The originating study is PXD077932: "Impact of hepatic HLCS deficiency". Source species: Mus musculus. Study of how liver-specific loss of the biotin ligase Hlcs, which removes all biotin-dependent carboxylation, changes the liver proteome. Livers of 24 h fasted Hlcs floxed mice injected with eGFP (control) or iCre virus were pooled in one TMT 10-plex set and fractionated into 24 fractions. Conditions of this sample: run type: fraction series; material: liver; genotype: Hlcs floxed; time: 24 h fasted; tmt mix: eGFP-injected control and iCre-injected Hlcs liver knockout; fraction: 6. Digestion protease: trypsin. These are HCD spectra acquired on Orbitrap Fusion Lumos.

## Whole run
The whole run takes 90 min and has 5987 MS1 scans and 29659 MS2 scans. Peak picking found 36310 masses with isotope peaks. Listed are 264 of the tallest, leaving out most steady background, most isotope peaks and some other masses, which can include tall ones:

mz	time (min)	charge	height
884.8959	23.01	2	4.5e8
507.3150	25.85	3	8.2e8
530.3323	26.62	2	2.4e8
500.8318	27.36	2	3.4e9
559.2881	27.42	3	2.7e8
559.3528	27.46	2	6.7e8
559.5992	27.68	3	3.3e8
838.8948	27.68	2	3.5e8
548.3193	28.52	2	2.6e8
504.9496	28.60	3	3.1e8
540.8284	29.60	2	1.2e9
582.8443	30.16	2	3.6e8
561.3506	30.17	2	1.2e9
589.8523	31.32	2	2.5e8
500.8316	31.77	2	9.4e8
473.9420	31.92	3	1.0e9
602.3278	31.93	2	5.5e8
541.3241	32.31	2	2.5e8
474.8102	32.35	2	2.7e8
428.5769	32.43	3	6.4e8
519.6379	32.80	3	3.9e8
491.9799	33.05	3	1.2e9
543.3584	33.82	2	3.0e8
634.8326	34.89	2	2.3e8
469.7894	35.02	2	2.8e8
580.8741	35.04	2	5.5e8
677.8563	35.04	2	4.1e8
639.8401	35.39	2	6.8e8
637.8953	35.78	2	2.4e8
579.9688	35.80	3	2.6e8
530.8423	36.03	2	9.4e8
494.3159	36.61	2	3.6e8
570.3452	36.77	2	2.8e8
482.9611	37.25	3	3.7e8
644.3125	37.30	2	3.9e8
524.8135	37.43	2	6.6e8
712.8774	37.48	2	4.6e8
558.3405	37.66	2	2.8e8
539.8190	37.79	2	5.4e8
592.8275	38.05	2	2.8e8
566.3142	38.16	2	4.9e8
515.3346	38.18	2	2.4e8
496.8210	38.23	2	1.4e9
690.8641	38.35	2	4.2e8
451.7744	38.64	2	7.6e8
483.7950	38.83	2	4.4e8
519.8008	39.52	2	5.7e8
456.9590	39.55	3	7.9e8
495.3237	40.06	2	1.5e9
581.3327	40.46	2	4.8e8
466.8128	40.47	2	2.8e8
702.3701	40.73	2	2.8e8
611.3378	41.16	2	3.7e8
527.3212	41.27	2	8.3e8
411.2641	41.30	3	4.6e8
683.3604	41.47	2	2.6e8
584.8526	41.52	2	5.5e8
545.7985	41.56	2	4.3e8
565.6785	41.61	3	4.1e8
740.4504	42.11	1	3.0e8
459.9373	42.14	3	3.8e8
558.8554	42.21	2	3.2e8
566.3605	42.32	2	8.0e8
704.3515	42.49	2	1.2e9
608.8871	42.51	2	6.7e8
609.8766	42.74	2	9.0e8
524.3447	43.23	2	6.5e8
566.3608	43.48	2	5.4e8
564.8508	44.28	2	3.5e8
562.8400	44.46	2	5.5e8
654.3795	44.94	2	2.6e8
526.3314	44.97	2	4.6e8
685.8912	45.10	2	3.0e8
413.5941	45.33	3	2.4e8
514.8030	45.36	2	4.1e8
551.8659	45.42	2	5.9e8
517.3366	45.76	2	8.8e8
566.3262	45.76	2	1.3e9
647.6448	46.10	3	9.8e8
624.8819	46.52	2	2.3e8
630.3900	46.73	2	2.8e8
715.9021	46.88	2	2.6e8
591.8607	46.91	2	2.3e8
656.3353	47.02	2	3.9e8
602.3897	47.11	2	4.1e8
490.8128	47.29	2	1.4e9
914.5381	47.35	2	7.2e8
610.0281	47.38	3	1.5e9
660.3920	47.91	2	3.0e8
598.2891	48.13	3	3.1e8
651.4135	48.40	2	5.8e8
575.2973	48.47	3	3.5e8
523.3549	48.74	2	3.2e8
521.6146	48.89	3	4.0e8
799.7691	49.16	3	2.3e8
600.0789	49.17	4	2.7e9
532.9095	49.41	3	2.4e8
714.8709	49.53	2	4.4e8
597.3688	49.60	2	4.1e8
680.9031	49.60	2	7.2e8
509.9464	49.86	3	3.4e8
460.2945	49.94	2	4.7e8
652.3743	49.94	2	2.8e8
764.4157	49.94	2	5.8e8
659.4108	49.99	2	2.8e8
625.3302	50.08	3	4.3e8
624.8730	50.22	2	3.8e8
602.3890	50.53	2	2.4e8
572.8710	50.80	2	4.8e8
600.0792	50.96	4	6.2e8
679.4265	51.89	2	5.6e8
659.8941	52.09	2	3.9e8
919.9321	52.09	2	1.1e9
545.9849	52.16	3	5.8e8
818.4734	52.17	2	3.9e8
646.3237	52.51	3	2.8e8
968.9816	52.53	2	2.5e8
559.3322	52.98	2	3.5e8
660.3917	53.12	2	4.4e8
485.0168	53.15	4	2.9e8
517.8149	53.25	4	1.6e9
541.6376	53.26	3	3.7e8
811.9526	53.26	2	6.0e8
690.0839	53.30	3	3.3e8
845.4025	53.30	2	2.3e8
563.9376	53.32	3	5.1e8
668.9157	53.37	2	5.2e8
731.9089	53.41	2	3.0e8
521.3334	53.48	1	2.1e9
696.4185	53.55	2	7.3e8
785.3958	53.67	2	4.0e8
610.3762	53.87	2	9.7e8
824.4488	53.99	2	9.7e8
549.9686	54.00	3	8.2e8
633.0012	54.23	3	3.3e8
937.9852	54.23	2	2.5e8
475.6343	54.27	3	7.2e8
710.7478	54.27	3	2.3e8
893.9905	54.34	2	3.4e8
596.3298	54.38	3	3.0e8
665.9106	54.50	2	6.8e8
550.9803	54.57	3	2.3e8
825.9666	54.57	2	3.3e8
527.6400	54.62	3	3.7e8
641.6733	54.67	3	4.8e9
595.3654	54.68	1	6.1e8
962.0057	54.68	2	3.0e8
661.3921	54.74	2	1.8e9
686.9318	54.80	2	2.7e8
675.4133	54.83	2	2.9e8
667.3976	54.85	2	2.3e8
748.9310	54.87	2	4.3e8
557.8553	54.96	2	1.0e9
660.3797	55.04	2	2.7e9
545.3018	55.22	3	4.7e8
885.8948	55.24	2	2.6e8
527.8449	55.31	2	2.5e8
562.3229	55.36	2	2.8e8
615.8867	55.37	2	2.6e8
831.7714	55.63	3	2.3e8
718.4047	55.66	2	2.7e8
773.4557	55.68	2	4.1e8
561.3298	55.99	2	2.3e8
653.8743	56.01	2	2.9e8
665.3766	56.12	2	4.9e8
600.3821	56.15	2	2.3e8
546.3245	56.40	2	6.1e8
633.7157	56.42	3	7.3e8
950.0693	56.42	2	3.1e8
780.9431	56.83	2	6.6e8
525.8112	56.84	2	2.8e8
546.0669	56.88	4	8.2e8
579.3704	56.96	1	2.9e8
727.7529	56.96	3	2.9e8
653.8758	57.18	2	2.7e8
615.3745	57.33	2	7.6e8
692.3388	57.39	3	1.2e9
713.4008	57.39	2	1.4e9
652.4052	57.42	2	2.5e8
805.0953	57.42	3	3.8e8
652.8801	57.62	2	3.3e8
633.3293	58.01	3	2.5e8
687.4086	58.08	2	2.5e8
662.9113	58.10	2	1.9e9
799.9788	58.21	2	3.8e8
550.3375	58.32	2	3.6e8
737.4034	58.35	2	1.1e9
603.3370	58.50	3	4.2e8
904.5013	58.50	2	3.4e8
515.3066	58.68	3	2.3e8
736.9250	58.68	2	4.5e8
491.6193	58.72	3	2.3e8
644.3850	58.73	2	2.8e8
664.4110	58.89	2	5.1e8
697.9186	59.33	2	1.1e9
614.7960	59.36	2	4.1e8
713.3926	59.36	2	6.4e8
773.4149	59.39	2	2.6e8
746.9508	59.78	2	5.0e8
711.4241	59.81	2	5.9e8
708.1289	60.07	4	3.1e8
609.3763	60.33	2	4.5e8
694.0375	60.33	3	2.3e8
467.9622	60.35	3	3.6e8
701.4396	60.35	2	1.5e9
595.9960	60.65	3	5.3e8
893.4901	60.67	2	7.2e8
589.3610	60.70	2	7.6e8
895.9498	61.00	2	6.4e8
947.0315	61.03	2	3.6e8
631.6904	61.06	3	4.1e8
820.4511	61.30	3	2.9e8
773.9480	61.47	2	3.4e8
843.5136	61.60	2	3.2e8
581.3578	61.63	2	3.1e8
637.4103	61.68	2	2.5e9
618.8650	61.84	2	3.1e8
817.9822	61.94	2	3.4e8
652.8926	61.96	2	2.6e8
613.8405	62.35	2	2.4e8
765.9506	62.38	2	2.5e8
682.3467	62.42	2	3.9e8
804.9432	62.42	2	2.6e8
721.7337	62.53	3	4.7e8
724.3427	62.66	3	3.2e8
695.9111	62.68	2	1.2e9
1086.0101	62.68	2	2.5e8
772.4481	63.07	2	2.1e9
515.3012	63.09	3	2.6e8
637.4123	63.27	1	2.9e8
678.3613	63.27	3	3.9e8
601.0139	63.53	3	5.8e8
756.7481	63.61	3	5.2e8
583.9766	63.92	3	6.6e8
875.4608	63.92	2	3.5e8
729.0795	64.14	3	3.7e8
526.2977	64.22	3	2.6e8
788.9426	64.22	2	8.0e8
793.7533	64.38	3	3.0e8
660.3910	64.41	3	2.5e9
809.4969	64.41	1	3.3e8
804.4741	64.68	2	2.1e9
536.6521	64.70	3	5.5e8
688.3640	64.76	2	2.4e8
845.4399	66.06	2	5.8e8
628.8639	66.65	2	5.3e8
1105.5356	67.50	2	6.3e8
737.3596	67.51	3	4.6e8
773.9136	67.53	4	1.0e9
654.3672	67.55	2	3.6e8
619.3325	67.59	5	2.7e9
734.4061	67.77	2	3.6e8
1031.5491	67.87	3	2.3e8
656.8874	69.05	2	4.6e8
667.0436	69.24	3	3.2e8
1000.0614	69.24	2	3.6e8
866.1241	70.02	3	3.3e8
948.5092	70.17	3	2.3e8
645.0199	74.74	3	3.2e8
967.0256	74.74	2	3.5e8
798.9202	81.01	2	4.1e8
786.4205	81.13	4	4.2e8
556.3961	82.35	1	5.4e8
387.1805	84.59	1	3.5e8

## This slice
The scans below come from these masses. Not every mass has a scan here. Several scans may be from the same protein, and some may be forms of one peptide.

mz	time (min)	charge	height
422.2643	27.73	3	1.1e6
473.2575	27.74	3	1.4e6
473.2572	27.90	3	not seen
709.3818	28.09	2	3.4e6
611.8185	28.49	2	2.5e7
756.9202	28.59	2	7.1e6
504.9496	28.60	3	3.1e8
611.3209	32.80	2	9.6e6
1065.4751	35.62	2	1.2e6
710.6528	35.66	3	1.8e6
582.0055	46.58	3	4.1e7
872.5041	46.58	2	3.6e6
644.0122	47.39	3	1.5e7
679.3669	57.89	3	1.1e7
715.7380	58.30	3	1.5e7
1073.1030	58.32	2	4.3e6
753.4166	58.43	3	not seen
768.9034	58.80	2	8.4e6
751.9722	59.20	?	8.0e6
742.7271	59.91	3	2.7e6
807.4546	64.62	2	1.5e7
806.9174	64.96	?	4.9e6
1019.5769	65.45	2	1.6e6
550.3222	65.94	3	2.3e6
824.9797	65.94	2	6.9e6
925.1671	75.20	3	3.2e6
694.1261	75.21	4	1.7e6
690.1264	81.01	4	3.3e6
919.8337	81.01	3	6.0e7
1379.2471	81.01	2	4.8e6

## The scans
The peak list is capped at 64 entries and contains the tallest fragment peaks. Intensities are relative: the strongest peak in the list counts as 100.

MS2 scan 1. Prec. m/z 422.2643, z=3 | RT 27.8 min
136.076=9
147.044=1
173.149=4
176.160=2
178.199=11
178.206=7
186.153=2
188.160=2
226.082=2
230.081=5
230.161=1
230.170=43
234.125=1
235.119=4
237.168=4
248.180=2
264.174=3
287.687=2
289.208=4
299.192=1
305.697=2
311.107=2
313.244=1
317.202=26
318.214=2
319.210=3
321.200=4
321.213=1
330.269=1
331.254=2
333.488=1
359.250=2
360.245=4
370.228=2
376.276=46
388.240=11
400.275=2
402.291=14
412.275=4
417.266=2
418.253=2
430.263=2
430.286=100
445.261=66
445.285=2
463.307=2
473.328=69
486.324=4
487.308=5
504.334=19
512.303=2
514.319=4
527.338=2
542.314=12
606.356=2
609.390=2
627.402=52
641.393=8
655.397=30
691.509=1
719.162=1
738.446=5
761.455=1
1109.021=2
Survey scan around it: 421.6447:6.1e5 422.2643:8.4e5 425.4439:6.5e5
Candidates, best first: {"[+229.1629]-SAGPLHPK[+229.1629]": "99%"}
Peak labels: {"cleaved tag": 230.170, "internal-HP": 235.119, "y2(2+)": 237.168, "a1": 289.208, "y3(2+)": 305.697, "b1": 317.202, "y1-NH3": 359.250, "a2": 360.245, "b2-H2O": 370.228, "y1": 376.276, "b2": 388.240, "a3": 417.266, "b3": 445.261, "y2": 473.328, "a4": 514.319, "b4": 542.314, "a5": 627.402, "b5": 655.397}

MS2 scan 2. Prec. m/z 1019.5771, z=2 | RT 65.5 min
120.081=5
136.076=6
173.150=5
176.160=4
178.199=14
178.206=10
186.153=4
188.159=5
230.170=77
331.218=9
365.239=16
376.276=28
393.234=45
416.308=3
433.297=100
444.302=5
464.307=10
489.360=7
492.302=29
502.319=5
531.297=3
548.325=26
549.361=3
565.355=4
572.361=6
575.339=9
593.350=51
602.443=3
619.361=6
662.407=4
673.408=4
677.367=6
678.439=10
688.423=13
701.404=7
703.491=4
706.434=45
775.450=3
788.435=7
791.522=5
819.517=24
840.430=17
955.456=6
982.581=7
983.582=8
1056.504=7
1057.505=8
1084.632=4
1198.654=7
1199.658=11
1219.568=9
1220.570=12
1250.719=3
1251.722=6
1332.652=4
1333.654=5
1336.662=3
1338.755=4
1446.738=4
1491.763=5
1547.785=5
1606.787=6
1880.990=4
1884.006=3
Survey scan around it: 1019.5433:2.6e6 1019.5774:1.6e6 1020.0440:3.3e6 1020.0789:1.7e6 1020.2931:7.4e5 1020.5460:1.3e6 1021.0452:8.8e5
Candidates, best first: {"[+229.1629]-TIQESPSSFETLLK[+229.1629]": "90%"}
Peak labels: {"immonium F": 120.081, "cleaved tag": 230.170, "b1": 331.218, "y1": 376.276, "a2": 416.308, "b2": 444.302, "y2": 489.360, "b3": 572.361, "y3": 602.443, "a4": 673.408, "b4": 701.404, "y4": 703.491, "b5": 788.435, "y9": 1250.719}

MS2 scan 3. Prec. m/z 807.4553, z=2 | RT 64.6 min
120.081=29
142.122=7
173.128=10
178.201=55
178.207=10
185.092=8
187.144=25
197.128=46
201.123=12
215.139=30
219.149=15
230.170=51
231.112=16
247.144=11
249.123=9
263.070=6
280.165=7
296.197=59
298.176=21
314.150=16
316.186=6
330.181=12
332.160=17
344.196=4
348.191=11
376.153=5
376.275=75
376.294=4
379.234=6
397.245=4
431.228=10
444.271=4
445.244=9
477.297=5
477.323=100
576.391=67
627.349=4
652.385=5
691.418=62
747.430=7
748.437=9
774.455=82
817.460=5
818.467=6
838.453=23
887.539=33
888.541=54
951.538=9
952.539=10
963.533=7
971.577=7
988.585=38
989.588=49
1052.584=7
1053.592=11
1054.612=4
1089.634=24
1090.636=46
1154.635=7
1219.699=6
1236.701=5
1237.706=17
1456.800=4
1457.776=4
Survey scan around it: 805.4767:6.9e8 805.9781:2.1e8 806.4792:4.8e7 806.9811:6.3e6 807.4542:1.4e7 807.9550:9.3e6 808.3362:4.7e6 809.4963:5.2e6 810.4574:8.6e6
Candidates, best first: {"LTVFTTLM[+15.9949]DVTK[+229.1629]": "99%"}
Peak labels: {"immonium F": 120.081, "a2": 187.144, "b2-H2O": 197.128, "b2": 215.139, "cleaved tag": 230.170, "b3-H2O": 296.197, "internal-TTL-H2O": 298.176, "internal-TTL": 316.186, "internal-TVF-H2O": 330.181, "internal-TVF": 348.191, "internal-LM[+15.9949]D": 376.153, "y1": 376.275, "y2": 477.323, "y3": 576.391, "y4": 691.418, "y5-CH4SO": 774.455, "y5": 838.453, "y6-CH4SO": 887.539, "y6": 951.538, "y6 M+1": 952.539, "y7-CH4SO": 988.585, "y7": 1052.584, "y8-CH4SO": 1089.634, "y9-CH4SO": 1236.701}

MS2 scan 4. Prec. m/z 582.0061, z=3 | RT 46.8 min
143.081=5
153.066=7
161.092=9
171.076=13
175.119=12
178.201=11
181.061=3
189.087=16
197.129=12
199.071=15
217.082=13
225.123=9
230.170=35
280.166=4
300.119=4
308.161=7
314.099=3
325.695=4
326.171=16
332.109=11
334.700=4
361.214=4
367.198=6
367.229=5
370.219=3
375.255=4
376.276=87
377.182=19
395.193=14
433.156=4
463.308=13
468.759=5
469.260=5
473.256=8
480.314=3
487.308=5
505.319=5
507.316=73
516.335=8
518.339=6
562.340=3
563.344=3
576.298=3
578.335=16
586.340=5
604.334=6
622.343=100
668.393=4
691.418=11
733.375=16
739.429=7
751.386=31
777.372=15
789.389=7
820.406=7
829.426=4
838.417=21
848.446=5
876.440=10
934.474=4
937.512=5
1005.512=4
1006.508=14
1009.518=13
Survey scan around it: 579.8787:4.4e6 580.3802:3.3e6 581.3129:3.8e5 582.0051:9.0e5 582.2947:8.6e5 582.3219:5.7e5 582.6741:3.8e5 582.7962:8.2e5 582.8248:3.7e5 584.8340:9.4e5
Candidates, best first: {"[+229.1629]-HLTSAQSVLDSK[+229.1629]": "99%"}
Peak labels: {"cleaved tag": 230.170, "b4-H2O(2+)": 325.695, "b4(2+)": 334.700, "b5-H2O(2+)": 361.214, "b1": 367.229, "b5(2+)": 370.219, "y1": 376.276, "y2": 463.308, "b7-H2O(2+)": 468.759, "b7-H2O(2+) M+1": 469.260, "b2": 480.314, "y3": 578.335, "b4": 668.393, "y4": 691.418, "b5": 739.429}

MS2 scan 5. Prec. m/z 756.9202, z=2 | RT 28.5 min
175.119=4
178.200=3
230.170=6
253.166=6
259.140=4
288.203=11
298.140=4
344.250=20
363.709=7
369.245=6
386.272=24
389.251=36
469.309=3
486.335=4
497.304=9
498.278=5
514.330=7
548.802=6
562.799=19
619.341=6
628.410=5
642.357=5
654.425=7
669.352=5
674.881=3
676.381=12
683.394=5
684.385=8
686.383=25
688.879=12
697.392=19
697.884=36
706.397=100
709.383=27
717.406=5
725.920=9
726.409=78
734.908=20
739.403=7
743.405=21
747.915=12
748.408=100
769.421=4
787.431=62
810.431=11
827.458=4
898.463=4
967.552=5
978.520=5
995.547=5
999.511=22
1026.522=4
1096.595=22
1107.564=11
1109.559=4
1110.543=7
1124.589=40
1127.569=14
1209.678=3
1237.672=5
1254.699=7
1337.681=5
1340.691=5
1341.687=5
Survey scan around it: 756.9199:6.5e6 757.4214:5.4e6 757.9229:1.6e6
Candidates, best first: {"[+229.1629]-RQPDTPAELRT": "99%"}
Peak labels: {"cleaved tag": 230.170, "y2-NH3": 259.140, "internal-PAE": 298.140, "b1": 386.272, "y3": 389.251, "a2": 486.335, "b2-NH3": 497.304, "b7(2+)": 498.278, "b2": 514.330, "b8(2+)": 562.799, "b9(2+)": 619.341, "y6-NH3": 669.352, "y6": 686.383, "b10-NH3(2+)": 688.879, "b10(2+)": 697.392, "b4-NH3": 709.383, "b4": 726.409, "precursor-H2O(2+)": 747.915, "precursor-NH3(2+)": 748.408, "y7-H2O": 769.421, "y7": 787.431, "b5-NH3": 810.431, "b5": 827.458, "a7": 967.552, "b7-NH3": 978.520, "b7": 995.547, "y9": 999.511, "a8": 1096.595, "b8-NH3": 1107.564, "y10-H2O": 1109.559, "y10-NH3": 1110.543, "b8": 1124.589, "y10": 1127.569, "a9": 1209.678, "b9": 1237.672}

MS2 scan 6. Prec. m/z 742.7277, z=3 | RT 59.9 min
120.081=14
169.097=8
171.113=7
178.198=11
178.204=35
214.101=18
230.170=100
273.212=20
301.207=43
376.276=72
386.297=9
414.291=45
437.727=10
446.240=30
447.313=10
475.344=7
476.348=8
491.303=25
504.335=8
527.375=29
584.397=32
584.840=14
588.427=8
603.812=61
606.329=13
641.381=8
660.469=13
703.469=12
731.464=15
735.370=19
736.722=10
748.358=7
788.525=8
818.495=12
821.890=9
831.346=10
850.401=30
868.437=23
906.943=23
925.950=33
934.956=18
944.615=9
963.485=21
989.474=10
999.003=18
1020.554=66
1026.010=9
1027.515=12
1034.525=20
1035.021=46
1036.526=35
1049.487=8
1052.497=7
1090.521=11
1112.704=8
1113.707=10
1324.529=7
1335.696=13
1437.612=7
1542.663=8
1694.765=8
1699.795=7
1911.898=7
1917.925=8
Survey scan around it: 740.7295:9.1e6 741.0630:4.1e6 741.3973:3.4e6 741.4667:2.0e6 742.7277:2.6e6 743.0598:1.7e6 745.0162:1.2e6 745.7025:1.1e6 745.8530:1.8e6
Candidates, best first: {"[+229.1629]-ALLGFSSDVTDREDDK[+229.1629]": "99%"}
Peak labels: {"immonium F": 120.081, "internal-LG": 171.113, "cleaved tag": 230.170, "a1": 273.212, "b1": 301.207, "y1": 376.276, "a2": 386.297, "b2": 414.291, "y5-NH3(2+)": 437.727, "y5(2+)": 446.240, "y2": 491.303, "b3": 527.375, "b4": 584.397, "y8(2+)": 603.812, "y3": 606.329, "a5": 703.469, "b5": 731.464, "y4": 735.370, "precursor-H2O(3+)": 736.722, "y11(2+)": 748.358, "b6": 818.495, "y12(2+)": 821.890, "y13(2+)": 850.401, "b14(2+)": 868.437, "y14(2+)": 906.943, "b15(2+)": 925.950, "y15(2+)": 963.485, "y6-NH3": 989.474, "b8": 1020.554, "y7-NH3": 1090.521, "b11": 1335.696, "y13": 1699.795}

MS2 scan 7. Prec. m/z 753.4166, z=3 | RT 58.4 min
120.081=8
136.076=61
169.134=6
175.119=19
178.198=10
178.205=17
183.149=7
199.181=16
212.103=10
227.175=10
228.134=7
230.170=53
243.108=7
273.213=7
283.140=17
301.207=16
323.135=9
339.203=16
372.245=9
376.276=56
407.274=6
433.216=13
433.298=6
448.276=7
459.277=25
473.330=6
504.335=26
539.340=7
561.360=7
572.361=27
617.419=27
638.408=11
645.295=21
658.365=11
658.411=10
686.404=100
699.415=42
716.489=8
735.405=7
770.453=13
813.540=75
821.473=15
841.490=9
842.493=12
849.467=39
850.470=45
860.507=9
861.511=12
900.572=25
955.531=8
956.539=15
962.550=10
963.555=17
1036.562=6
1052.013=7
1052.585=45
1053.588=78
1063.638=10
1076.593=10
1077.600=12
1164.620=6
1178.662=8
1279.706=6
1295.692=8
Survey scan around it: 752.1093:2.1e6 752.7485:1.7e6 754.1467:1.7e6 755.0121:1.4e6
Candidates, best first: {"[+229.1629]-AASLNYLNQPNAAPLQVSR isolated at M+2": "99%"}
Peak labels: {"immonium Y": 136.076, "y1": 175.119, "cleaved tag": 230.170, "a1": 273.213, "internal-PNA": 283.140, "b1": 301.207, "internal-PLQ": 339.203, "b2": 372.245, "b3": 459.277, "b4": 572.361, "a5": 658.411, "b5": 686.404, "y6": 699.415, "y7": 770.453, "a6": 821.473, "y8": 841.490, "y8 M+1": 842.493, "b6": 849.467, "b6 M+1": 850.470, "y9": 955.531, "y9 M+1": 956.539, "b7": 962.550, "b7 M+1": 963.555, "y10": 1052.585, "y10 M+1": 1053.588, "b8": 1076.593, "b8 M+1": 1077.600}

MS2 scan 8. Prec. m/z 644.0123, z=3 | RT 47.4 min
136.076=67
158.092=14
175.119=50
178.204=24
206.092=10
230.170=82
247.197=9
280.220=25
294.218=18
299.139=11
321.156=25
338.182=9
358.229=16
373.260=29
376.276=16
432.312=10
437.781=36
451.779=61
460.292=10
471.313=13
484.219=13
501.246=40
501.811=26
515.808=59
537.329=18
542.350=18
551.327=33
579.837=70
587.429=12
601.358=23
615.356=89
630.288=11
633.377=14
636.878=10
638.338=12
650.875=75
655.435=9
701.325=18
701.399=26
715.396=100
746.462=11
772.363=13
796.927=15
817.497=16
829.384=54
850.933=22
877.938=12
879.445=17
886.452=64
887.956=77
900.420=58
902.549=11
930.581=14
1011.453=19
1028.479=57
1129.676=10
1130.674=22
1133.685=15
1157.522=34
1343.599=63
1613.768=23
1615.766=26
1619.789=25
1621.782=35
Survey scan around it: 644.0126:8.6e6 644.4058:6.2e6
Candidates, best first: {"[+229.1629]-K[+229.1629]WEQAGAAEYYR": "99%"}
Peak labels: {"immonium Y": 136.076, "y1-NH3": 158.092, "y1": 175.119, "cleaved tag": 230.170, "b1(2+)": 294.218, "y2-NH3": 321.156, "y2": 338.182, "b3(2+)": 451.779, "y3-NH3": 484.219, "y3": 501.246, "b4(2+)": 515.808, "b5(2+)": 551.327, "b6(2+)": 579.837, "b1": 587.429, "b7(2+)": 615.356, "y4": 630.288, "precursor-NH3(3+)": 638.338, "b8(2+)": 650.875, "y5": 701.325, "b9(2+)": 715.396, "y6": 772.363, "b10(2+)": 796.927, "y7": 829.384, "y8": 900.420, "b3": 902.549, "y9-NH3": 1011.453, "y9": 1028.479, "y10": 1157.522, "y11": 1343.599}

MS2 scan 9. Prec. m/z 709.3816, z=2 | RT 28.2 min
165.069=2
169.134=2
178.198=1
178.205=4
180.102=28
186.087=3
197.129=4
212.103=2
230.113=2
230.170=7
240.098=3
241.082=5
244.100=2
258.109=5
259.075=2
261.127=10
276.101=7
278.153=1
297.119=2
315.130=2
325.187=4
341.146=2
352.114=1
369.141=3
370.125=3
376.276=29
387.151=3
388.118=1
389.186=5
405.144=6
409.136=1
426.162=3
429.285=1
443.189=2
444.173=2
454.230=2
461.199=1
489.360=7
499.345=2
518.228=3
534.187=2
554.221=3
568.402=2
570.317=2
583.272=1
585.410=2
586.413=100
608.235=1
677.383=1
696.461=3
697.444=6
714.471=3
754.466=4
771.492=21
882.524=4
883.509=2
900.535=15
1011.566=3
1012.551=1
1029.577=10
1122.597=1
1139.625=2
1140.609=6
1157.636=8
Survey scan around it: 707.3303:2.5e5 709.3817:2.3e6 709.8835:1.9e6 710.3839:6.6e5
Candidates, best first: {"IM[+15.9949]QEEGQPLK[+229.1629]": "99%"}
Peak labels: {"internal-GQ": 186.087, "b2-CH4SO": 197.129, "internal-QE-CO": 230.113, "cleaved tag": 230.170, "internal-QE-H2O": 240.098, "internal-QE": 258.109, "b2": 261.127, "internal-M[+15.9949]Q": 276.101, "internal-EGQ-H2O": 297.119, "internal-EGQ": 315.130, "b3-CH4SO": 325.187, "internal-QEE-H2O": 369.141, "y1": 376.276, "internal-QEE": 387.151, "b3": 389.186, "internal-M[+15.9949]QE": 405.144, "internal-QEEG": 444.173, "b4-CH4SO": 454.230, "y2": 489.360, "b4": 518.228, "internal-M[+15.9949]QEE": 534.187, "y3-H2O": 568.402, "y8-H2O(2+)": 570.317, "b5-CH4SO": 583.272, "y3": 586.413, "precursor-CH4SO(2+)": 677.383, "y4-H2O": 696.461, "y4-NH3": 697.444, "y4": 714.471, "y5-NH3": 754.466, "y5": 771.492, "y6-H2O": 882.524, "y6-NH3": 883.509, "y6": 900.535, "y7-H2O": 1011.566, "y7-NH3": 1012.551, "y7": 1029.577, "y8-H2O": 1139.625, "y8-NH3": 1140.609, "y8": 1157.636}

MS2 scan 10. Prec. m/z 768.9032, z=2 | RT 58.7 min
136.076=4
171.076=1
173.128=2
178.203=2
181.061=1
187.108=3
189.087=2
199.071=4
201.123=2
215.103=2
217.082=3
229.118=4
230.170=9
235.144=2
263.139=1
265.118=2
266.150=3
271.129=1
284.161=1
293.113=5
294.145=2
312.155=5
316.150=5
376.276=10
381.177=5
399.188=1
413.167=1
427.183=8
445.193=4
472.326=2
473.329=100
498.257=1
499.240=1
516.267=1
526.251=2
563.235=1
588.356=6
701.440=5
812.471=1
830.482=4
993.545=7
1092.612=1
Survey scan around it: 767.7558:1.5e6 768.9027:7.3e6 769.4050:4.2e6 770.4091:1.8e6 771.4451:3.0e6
Candidates, best first: {"ESLDVYELDPK[+229.1629]": "99%"}
Peak labels: {"immonium Y": 136.076, "internal-SL-CO": 173.128, "internal-DV-CO": 187.108, "a2": 189.087, "b2-H2O": 199.071, "internal-SL": 201.123, "internal-DV": 215.103, "b2": 217.082, "internal-LD": 229.118, "cleaved tag": 230.170, "internal-VY-CO": 235.144, "internal-VY": 263.139, "internal-YE-CO": 265.118, "internal-YE": 293.113, "b3-H2O": 312.155, "internal-SLD": 316.150, "y1": 376.276, "b4-H2O": 427.183, "b4": 445.193, "y2": 473.329, "b5-H2O": 526.251, "y3": 588.356, "y4": 701.440, "y5-H2O": 812.471, "y5": 830.482, "y6": 993.545, "y7": 1092.612}

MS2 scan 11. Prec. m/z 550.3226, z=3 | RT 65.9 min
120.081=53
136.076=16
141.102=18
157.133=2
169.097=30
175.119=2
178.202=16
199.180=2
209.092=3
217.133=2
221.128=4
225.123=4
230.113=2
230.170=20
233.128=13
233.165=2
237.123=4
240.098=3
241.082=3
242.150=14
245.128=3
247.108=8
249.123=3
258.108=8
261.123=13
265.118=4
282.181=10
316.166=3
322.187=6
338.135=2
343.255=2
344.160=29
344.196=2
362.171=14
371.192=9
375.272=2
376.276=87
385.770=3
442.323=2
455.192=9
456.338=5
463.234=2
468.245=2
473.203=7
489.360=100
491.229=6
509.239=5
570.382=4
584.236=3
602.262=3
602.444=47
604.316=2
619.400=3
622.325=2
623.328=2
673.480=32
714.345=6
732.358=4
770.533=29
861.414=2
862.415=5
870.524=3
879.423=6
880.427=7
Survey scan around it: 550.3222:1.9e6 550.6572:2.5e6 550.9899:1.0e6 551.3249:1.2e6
Candidates, best first: {"IQEPYTFPAILK[+229.1629]": "99%"}
Peak labels: {"immonium F": 120.081, "immonium Y": 136.076, "internal-PA-CO": 141.102, "internal-PA": 169.097, "internal-FP-CO": 217.133, "internal-TF-CO": 221.128, "b2-NH3": 225.123, "internal-QE-CO": 230.113, "cleaved tag": 230.170, "internal-PY-CO": 233.128, "internal-YT-CO": 237.123, "internal-QE-H2O": 240.098, "b2": 242.150, "internal-FP": 245.128, "internal-YT-H2O": 247.108, "internal-TF": 249.123, "internal-QE": 258.108, "internal-PY": 261.123, "internal-YT": 265.118, "internal-PAI": 282.181, "internal-FPA": 316.166, "internal-PYT-H2O": 344.160, "internal-PYT": 362.171, "b3": 371.192, "y1": 376.276, "y5(2+)": 385.770, "b4": 468.245, "y2": 489.360, "internal-PYTF": 509.239, "y3": 602.444, "y4": 673.480, "b6-H2O": 714.345, "b6": 732.358, "y5": 770.533, "b7-H2O": 861.414, "b7": 879.423}

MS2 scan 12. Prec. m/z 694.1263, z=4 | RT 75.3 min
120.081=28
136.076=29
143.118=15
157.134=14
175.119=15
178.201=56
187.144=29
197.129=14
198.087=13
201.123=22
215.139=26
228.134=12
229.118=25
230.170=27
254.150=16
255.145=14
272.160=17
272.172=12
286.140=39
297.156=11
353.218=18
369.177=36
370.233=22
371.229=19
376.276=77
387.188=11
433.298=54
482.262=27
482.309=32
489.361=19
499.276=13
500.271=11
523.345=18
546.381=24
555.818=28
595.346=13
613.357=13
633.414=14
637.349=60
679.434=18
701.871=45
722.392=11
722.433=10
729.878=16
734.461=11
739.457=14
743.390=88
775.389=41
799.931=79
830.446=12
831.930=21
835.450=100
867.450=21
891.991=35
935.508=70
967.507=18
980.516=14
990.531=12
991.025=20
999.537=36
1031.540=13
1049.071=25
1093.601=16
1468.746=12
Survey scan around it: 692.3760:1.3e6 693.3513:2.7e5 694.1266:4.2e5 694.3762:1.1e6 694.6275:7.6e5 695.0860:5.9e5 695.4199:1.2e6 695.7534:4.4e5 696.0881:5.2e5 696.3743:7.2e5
Candidates, best first: {"IDGITIVQSLAIM[+15.9949]EYLEETRPIPR": "98%"}
Peak labels: {"immonium Y": 136.076, "y1": 175.119, "a2": 201.123, "b2": 229.118, "internal-GIT-H2O": 254.150, "y2-NH3": 255.145, "internal-GIT": 272.160, "y2": 272.172, "b3": 286.140, "y6(2+)": 370.233, "internal-DGIT": 387.188, "b5-H2O": 482.262, "y4": 482.309, "y8(2+)": 499.276, "b5": 500.271, "y9(2+)": 555.818, "b6-H2O": 595.346, "b6": 613.357, "y10(2+)": 637.349, "y11(2+)": 701.871, "y6-NH3": 722.433, "y6": 739.457, "y12-CH4SO(2+)": 743.390, "y12(2+)": 775.389, "y13-CH4SO(2+)": 799.931, "y13(2+)": 831.930, "y14-CH4SO(2+)": 835.450, "y14(2+)": 867.450, "y16-CH4SO(2+)": 935.508, "y16(2+)": 967.507, "y8-NH3": 980.516, "y17-CH4SO(2+)": 999.537, "y17(2+)": 1031.540, "y9-NH3": 1093.601}

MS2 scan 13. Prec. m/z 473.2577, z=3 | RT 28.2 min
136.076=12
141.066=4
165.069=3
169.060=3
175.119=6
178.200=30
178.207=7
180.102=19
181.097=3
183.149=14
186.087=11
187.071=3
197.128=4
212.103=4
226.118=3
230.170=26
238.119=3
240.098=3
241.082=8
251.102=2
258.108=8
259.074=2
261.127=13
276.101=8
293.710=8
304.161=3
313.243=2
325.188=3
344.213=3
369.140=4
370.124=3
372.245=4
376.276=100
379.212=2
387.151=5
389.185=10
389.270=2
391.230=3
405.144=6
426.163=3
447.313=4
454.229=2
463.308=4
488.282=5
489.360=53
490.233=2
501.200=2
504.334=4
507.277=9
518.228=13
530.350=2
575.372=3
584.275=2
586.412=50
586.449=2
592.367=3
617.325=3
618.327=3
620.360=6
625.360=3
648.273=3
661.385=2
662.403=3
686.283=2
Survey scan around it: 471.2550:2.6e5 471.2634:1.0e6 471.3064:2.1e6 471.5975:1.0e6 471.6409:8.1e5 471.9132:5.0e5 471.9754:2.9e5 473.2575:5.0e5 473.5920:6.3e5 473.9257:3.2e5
Same neutral mass as scan 9, at another charge and at about the same time. The peaks in common include that scan's b2, b3, b4, y1, y2 and y3.
Candidates, best first: {"IM[+15.9949]QEEGQPLK[+229.1629]": "99%"}
Peak labels: {"internal-EG-H2O": 169.060, "internal-GQ": 186.087, "internal-EG": 187.071, "b2-CH4SO": 197.128, "internal-QP": 226.118, "cleaved tag": 230.170, "internal-QE-H2O": 240.098, "internal-QE": 258.108, "b2": 261.127, "internal-M[+15.9949]Q": 276.101, "y3(2+)": 293.710, "b3-CH4SO": 325.188, "internal-QEE-H2O": 369.140, "y1": 376.276, "internal-QEE": 387.151, "b3": 389.185, "internal-M[+15.9949]QE": 405.144, "b4-CH4SO": 454.229, "y2": 489.360, "a4": 490.233, "b4-NH3": 501.200, "b4": 518.228, "y3": 586.412, "b6-H2O": 686.283}

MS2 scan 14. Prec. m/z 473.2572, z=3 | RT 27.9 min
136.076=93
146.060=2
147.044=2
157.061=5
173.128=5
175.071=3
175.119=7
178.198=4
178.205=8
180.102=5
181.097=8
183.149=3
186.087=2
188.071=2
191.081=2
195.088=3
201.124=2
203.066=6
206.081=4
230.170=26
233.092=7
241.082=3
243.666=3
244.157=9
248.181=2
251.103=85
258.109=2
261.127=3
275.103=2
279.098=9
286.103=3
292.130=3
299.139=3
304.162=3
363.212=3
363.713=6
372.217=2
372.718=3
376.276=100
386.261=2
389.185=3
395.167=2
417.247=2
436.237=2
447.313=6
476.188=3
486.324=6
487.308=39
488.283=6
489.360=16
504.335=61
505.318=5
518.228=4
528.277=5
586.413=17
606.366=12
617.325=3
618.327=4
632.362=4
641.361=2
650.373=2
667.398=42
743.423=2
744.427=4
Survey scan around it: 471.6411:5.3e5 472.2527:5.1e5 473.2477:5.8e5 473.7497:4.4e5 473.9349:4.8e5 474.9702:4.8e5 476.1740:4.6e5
The same neutral mass as scan 9, in a different charge state and at about the same time. The peaks in common include that scan's b2, b3, b4, y1, y2 and y3.
Candidates, best first: {"IM[+15.9949]QEEGQPLK[+229.1629]": "99%"}
Peak labels: {"cleaved tag": 230.170, "b2": 261.127, "y1": 376.276, "b3": 389.185, "y2": 489.360, "b4": 518.228, "y3": 586.413}

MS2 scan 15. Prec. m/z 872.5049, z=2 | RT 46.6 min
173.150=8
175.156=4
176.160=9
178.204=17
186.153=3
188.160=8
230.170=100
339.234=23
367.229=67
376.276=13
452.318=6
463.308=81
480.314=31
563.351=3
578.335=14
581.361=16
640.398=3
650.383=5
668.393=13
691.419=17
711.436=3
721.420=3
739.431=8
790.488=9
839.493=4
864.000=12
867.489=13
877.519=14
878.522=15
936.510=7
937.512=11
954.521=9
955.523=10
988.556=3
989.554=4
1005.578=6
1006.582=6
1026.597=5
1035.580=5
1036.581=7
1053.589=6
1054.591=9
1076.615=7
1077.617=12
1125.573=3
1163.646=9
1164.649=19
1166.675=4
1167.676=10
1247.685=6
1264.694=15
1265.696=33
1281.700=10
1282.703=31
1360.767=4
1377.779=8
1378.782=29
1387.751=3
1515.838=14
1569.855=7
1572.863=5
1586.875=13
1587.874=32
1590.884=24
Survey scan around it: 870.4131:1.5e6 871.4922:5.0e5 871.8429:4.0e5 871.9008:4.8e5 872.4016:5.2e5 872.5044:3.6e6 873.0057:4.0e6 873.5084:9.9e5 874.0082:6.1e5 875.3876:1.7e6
Same neutral mass as scan 4, in a different charge state and at about the same time. Shared peaks include that scan's b1, b2, b4, b5, y1, y2, y3 and y4.
Candidates, best first: {"[+229.1629]-HLTSAQSVLDSK[+229.1629]": "99%"}
Peak labels: {"cleaved tag": 230.170, "a1": 339.234, "b1": 367.229, "y1": 376.276, "a2": 452.318, "y2": 463.308, "b2": 480.314, "b3-H2O": 563.351, "y3": 578.335, "b3": 581.361, "a4": 640.398, "b4-H2O": 650.383, "b4": 668.393, "y4": 691.419, "a5": 711.436, "b5-H2O": 721.420, "b5": 739.431, "y5": 790.488, "a6": 839.493, "b6": 867.489, "y6": 877.519, "y6 M+1": 878.522, "b7-H2O": 936.510, "b7": 954.521, "b7 M+1": 955.523, "y7-NH3": 988.556, "y7": 1005.578, "y7 M+1": 1006.582, "b8-H2O": 1035.580, "b8-H2O M+1": 1036.581, "b8": 1053.589, "y8": 1076.615, "y9": 1163.646, "b9": 1166.675, "y10": 1264.694, "b10": 1281.700, "y11": 1377.779}

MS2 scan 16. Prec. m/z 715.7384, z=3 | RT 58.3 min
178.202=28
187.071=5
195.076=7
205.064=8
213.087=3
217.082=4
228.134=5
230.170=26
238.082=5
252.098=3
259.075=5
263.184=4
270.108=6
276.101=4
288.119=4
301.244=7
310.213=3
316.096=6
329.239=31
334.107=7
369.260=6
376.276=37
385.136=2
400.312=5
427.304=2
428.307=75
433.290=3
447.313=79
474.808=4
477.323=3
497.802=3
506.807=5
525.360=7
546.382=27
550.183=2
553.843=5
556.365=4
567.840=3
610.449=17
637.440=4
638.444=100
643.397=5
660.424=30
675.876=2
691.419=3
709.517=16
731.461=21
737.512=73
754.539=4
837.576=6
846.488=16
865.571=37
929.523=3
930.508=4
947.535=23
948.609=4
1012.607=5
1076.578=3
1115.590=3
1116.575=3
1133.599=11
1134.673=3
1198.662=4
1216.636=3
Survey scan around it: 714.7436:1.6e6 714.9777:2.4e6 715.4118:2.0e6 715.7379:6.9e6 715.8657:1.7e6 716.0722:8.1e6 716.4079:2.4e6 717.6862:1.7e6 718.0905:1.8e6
Candidates, best first: {"[+229.1629]-VVPLVQM[+15.9949]GETDANVAK[+229.1629]": "99%"}
Peak labels: {"internal-GE": 187.071, "internal-M[+15.9949]G": 205.064, "internal-TD": 217.082, "internal-VQ": 228.134, "cleaved tag": 230.170, "internal-GET-H2O": 270.108, "internal-QM[+15.9949]": 276.101, "internal-GET": 288.119, "a1": 301.244, "internal-VPL": 310.213, "internal-M[+15.9949]GE-H2O": 316.096, "b1": 329.239, "internal-M[+15.9949]GE": 334.107, "y1": 376.276, "a2": 400.312, "b2": 428.307, "y2": 447.313, "b3": 525.360, "y3": 546.382, "a4": 610.449, "b4": 638.444, "y4-NH3": 643.397, "y4": 660.424, "a5": 709.517, "y5": 731.461, "b5": 737.512, "a6": 837.576, "y6": 846.488, "b6": 865.571, "y7-H2O": 929.523, "y7-NH3": 930.508, "y7": 947.535, "b7-CH4SO": 948.609, "b7": 1012.607, "y8": 1076.578, "y9-H2O": 1115.590, "y9-NH3": 1116.575, "y9": 1133.599, "b9-CH4SO": 1134.673, "b9": 1198.662, "y10-CH4SO": 1216.636}

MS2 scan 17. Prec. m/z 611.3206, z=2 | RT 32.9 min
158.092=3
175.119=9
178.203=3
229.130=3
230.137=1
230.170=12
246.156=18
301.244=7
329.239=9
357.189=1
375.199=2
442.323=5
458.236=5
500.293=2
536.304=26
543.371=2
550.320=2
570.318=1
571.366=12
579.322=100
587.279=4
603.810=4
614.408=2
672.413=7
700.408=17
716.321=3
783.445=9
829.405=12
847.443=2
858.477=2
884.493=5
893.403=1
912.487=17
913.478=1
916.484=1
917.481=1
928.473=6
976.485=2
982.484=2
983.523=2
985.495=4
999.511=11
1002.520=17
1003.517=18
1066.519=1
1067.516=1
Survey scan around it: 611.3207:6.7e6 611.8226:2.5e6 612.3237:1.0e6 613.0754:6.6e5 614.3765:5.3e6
Candidates, best first: {"[+229.1629]-VLEEM[+15.9949]EAR": "99%"}
Peak labels: {"y1-NH3": 158.092, "y1": 175.119, "y2-NH3": 229.130, "cleaved tag": 230.170, "y2": 246.156, "a1": 301.244, "b1": 329.239, "y3-H2O": 357.189, "y3": 375.199, "b2": 442.323, "y4-CH4SO": 458.236, "a3": 543.371, "b3": 571.366, "precursor-CH4SO(2+)": 579.322, "y5-CH4SO": 587.279, "a4": 672.413, "b4": 700.408, "y6-CH4SO": 716.321, "b5-CH4SO": 783.445, "y7-CH4SO": 829.405, "b5": 847.443, "y7": 893.403, "b6-CH4SO": 912.487, "b6": 976.485, "b7-CH4SO": 983.523}

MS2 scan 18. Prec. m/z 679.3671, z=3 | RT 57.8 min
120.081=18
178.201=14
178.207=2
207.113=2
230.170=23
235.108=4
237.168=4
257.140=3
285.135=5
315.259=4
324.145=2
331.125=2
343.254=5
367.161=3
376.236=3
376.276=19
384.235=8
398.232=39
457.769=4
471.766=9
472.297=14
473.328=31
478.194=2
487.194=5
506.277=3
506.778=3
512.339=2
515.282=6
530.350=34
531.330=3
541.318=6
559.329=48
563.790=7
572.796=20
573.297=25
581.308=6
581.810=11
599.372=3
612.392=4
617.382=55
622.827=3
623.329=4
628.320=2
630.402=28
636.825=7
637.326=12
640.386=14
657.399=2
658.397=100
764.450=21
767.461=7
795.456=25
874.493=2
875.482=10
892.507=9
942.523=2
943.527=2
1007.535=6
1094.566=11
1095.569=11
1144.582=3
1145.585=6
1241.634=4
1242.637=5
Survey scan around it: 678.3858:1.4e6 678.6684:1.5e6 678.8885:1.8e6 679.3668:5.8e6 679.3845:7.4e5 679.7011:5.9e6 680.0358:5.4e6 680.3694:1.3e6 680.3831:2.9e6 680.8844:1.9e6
Candidates, best first: {"[+229.1629]-IESVHFSDQFSGPK[+229.1629]": "99%"}
Peak labels: {"immonium F": 120.081, "internal-FS-CO": 207.113, "cleaved tag": 230.170, "internal-FS": 235.108, "y2(2+)": 237.168, "internal-HF-CO": 257.140, "internal-HF": 285.135, "a1": 315.259, "internal-SDQ": 331.125, "b1": 343.254, "y1": 376.276, "b5(2+)": 398.232, "b6(2+)": 471.766, "b2": 472.297, "y2": 473.328, "internal-FSDQ": 478.194, "internal-HFSD": 487.194, "b7-H2O(2+)": 506.277, "b7-H2O(2+) M+1": 506.778, "y3-H2O": 512.339, "b7(2+)": 515.282, "y3": 530.350, "a3": 531.330, "b3-H2O": 541.318, "b3": 559.329, "b8-H2O(2+)": 563.790, "b8(2+)": 572.796, "b8(2+) M+1": 573.297, "y4-H2O": 599.372, "y4": 617.382, "a4": 630.402, "b9(2+)": 636.825, "b4-H2O": 640.386, "b4": 658.397, "y5": 764.450, "a5": 767.461, "b5": 795.456, "y6-H2O": 874.493, "y6-NH3": 875.482, "y6": 892.507, "b6": 942.523, "b6 M+1": 943.527, "y7": 1007.535, "y8": 1094.566, "y8 M+1": 1095.569, "b8": 1144.582, "y9": 1241.634, "y9 M+1": 1242.637}

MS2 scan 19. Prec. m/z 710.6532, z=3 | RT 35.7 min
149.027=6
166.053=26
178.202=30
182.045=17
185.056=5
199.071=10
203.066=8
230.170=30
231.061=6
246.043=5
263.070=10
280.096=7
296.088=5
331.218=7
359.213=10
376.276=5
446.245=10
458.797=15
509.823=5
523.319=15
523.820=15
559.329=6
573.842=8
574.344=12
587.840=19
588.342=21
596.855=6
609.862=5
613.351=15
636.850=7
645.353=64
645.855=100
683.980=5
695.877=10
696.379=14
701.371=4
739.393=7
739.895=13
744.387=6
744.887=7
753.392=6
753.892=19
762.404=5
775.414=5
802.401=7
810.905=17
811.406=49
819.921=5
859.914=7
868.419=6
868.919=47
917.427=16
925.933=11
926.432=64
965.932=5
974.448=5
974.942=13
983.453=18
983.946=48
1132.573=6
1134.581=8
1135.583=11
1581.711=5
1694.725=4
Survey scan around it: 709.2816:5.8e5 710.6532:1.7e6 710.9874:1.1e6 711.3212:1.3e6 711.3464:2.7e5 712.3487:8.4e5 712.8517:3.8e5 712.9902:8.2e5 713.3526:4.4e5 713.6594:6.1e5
Candidates, best first: {"[+229.1629]-ESLK[+229.1629]EEDESDDDNM[+15.9949]": "99%"}
Peak labels: {"y1": 166.053, "cleaved tag": 230.170, "y2-NH3": 263.070, "y2": 280.096, "a1": 331.218, "b1": 359.213, "b2": 446.245, "b4(2+)": 458.797, "b5(2+)": 523.319, "b5(2+) M+1": 523.820, "b3": 559.329, "b6(2+)": 587.840, "b6(2+) M+1": 588.342, "b7(2+)": 645.353, "b7(2+) M+1": 645.855, "b9-H2O(2+)": 744.387, "b9-H2O(2+) M+1": 744.887, "b9(2+)": 753.392, "b10(2+)": 810.905, "b11(2+)": 868.419, "b12-NH3(2+)": 917.427, "b12(2+)": 925.933, "b13-NH3(2+)": 974.448}

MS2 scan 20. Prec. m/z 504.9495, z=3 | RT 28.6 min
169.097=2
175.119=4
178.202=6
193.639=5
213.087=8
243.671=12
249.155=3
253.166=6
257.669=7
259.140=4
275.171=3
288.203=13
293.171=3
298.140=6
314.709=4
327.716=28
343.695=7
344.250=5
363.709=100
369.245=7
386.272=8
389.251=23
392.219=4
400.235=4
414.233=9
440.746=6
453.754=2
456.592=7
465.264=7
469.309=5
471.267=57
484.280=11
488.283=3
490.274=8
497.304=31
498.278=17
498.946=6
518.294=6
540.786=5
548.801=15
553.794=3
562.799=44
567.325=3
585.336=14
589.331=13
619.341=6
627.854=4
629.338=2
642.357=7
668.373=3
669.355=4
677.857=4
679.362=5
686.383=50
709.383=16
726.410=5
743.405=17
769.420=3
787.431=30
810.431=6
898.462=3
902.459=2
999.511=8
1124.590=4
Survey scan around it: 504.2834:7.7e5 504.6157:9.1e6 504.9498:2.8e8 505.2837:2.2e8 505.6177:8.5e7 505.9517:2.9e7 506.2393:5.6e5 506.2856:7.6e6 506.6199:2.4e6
Same neutral mass as scan 5, in a different charge state and at about the same time. The peaks in common include scan 5's b7(2+), b8, b8(2+), b9(2+), y3, y6, y7 and y9.
Candidates, best first: {"[+229.1629]-RQPDTPAELRT": "99%"}
Peak labels: {"internal-PA": 169.097, "b1(2+)": 193.639, "internal-PD": 213.087, "b2-NH3(2+)": 249.155, "b2(2+)": 257.669, "y2-NH3": 259.140, "internal-PAE": 298.140, "y6(2+)": 343.695, "b4(2+)": 363.709, "b1": 386.272, "y3": 389.251, "b5(2+)": 414.233, "b6-H2O(2+)": 453.754, "b2-NH3": 497.304, "b7(2+)": 498.278, "precursor-H2O(3+)": 498.946, "y4": 518.294, "b8-H2O(2+)": 553.794, "b8(2+)": 562.799, "internal-PAELR": 567.325, "y5": 589.331, "b9(2+)": 619.341, "y6-H2O": 668.373, "y6-NH3": 669.355, "y6": 686.383, "b4-NH3": 709.383, "b4": 726.410, "y7-H2O": 769.420, "y7": 787.431, "b5-NH3": 810.431, "y8": 902.459, "y9": 999.511, "b8": 1124.590}

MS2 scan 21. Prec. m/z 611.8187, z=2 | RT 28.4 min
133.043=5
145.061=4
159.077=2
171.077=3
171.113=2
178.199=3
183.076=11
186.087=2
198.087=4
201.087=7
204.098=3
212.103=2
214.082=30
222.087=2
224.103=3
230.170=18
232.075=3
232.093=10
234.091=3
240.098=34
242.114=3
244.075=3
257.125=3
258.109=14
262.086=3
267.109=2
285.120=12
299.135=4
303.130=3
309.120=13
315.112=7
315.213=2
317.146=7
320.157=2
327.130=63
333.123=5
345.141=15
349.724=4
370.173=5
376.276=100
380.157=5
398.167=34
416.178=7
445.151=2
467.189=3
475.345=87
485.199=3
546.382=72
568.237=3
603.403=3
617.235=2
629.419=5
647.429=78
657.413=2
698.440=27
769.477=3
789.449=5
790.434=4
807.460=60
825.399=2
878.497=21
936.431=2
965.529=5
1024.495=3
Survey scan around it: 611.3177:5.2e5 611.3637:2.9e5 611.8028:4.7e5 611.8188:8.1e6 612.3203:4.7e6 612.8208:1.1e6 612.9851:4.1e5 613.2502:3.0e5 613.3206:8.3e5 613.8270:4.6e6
Candidates, best first: {"[+42.0106]-ASGSAC[+57.0215]TAVK[+229.1629]": "99%"}
Peak labels: {"immonium C(cam)": 133.043, "internal-SG": 145.061, "internal-SA": 159.077, "internal-AV": 171.113, "b2-H2O": 183.076, "b2": 201.087, "internal-SGS-H2O": 214.082, "cleaved tag": 230.170, "internal-AC[+57.0215]": 232.075, "internal-SGS": 232.093, "internal-C[+57.0215]T-CO": 234.091, "b3-H2O": 240.098, "internal-C[+57.0215]T-H2O": 244.075, "b3": 258.109, "internal-C[+57.0215]T": 262.086, "internal-SGSA": 303.130, "internal-AC[+57.0215]T-H2O": 315.112, "a4": 317.146, "b4-H2O": 327.130, "internal-AC[+57.0215]T": 333.123, "b4": 345.141, "y1": 376.276, "b5-H2O": 398.167, "b5": 416.178, "y2": 475.345, "y3": 546.382, "y4-H2O": 629.419, "y4": 647.429, "y5-H2O": 789.449, "y5-NH3": 790.434, "y5": 807.460, "y6": 878.497, "y7": 965.529}

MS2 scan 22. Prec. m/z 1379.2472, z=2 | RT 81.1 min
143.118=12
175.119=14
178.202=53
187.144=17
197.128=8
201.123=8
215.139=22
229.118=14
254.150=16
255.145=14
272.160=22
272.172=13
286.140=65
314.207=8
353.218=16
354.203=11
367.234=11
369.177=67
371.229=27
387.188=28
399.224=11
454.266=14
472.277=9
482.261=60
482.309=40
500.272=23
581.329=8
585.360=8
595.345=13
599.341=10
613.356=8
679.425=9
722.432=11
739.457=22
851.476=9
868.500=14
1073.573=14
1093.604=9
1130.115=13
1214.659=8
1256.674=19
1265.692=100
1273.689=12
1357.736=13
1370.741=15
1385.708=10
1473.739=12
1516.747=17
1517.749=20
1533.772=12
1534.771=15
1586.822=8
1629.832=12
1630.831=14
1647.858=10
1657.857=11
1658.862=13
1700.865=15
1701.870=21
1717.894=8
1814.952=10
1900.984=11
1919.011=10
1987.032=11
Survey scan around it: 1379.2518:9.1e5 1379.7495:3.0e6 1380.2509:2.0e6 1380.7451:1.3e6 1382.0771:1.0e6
Relative to scan 12, this peptide measures about 16.00 Da lighter. Recurring here: that scan's b2, b3, b5, b6, y1, y2, y4 and y6.
Candidates, best first: {"IDGITIVQSLAIMEYLEETRPIPR": "99%"}
Peak labels: {"y1": 175.119, "internal-IT-CO": 187.144, "internal-IT-H2O": 197.128, "a2": 201.123, "internal-IT": 215.139, "b2": 229.118, "internal-GIT-H2O": 254.150, "y2-NH3": 255.145, "internal-GIT": 272.160, "y2": 272.172, "b3": 286.140, "internal-TIV": 314.207, "a4": 371.229, "internal-DGIT": 387.188, "b4": 399.224, "a5": 472.277, "b5-H2O": 482.261, "y4": 482.309, "b5": 500.272, "a6": 585.360, "b6-H2O": 595.345, "b6": 613.356, "y6-NH3": 722.432, "y6": 739.457, "y7-NH3": 851.476, "y7": 868.500, "y10-NH3": 1256.674, "y10": 1273.689, "precursor-NH3(2+)": 1370.741, "y11-NH3": 1385.708, "y12-NH3": 1516.747, "y12-NH3 M+1": 1517.749, "y12": 1533.772, "y12 M+1": 1534.771, "b15-NH3": 1630.831, "b15": 1647.858, "y14-NH3": 1700.865, "y14-NH3 M+1": 1701.870, "y14": 1717.894, "y16-NH3": 1900.984}

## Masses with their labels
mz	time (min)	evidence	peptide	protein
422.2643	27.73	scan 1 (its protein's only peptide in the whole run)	[+229.1629]-SAGPLHPK[+229.1629]	Eloa (rests on one peptide)
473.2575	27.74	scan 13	IM[+15.9949]QEEGQPLK[+229.1629]	Ccdc47
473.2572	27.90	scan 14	IM[+15.9949]QEEGQPLK[+229.1629]	Ccdc47
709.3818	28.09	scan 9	IM[+15.9949]QEEGQPLK[+229.1629]	Ccdc47
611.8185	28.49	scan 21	[+42.0106]-ASGSAC[+57.0215]TAVK[+229.1629]	Mtap
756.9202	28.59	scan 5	[+229.1629]-RQPDTPAELRT	Gstz1
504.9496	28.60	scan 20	[+229.1629]-RQPDTPAELRT	Gstz1
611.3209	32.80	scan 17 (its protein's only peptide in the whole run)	[+229.1629]-VLEEM[+15.9949]EAR	Lin7a (or a close relative) (rests on one peptide)
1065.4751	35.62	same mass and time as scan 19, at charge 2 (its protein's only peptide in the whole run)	[+229.1629]-ESLK[+229.1629]EEDESDDDNM[+15.9949]	Psma3 (rests on one peptide)
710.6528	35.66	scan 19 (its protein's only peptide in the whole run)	[+229.1629]-ESLK[+229.1629]EEDESDDDNM[+15.9949]	Psma3 (rests on one peptide)
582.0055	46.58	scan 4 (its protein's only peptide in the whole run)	[+229.1629]-HLTSAQSVLDSK[+229.1629]	Ebp (rests on one peptide)
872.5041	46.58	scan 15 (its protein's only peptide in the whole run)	[+229.1629]-HLTSAQSVLDSK[+229.1629]	Ebp (rests on one peptide)
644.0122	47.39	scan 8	[+229.1629]-K[+229.1629]WEQAGAAEYYR	H2-Q10 (or a close relative)
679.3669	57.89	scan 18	[+229.1629]-IESVHFSDQFSGPK[+229.1629]	Ccdc47
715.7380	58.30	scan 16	[+229.1629]-VVPLVQM[+15.9949]GETDANVAK[+229.1629]	Mmab
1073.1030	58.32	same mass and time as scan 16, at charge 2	[+229.1629]-VVPLVQM[+15.9949]GETDANVAK[+229.1629]	Mmab
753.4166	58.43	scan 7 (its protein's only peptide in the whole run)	[+229.1629]-AASLNYLNQPNAAPLQVSR isolated at M+2	Klc4 (rests on one peptide)
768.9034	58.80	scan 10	ESLDVYELDPK[+229.1629]	Asah1
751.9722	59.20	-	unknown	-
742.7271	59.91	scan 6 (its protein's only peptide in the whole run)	[+229.1629]-ALLGFSSDVTDREDDK[+229.1629]	Strn (rests on one peptide)
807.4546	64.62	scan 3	LTVFTTLM[+15.9949]DVTK[+229.1629]	Asah1
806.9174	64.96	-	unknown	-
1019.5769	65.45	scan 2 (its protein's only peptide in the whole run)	[+229.1629]-TIQESPSSFETLLK[+229.1629]	Fmo1 (rests on one peptide)
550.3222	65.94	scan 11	IQEPYTFPAILK[+229.1629]	Gns
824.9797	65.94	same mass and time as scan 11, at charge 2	IQEPYTFPAILK[+229.1629]	Gns
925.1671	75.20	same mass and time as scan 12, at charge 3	IDGITIVQSLAIM[+15.9949]EYLEETRPIPR	Gstz1
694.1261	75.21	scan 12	IDGITIVQSLAIM[+15.9949]EYLEETRPIPR	Gstz1
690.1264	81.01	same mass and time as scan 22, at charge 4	IDGITIVQSLAIMEYLEETRPIPR	Gstz1
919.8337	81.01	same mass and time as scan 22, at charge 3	IDGITIVQSLAIMEYLEETRPIPR	Gstz1
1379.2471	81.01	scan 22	IDGITIVQSLAIMEYLEETRPIPR	Gstz1

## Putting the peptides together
- Scans 3 and 10: 2 peptides of Acid ceramidase (Asah1, Q9WV54). These scans cover residues 299-309 and 366-377 of its 394 residues.
- Scans 5, 12, 20 and 22: 2 peptides of Maleylacetoacetate isomerase (Gstz1, Q9WVL0). These scans cover residues 64-87 and 206-216 of its 216 residues.
- Scans 9, 13, 14 and 18: 2 peptides of PAT complex subunit CCDC47 (Ccdc47, Q9D024). These scans cover residues 328-351 of its 483 residues.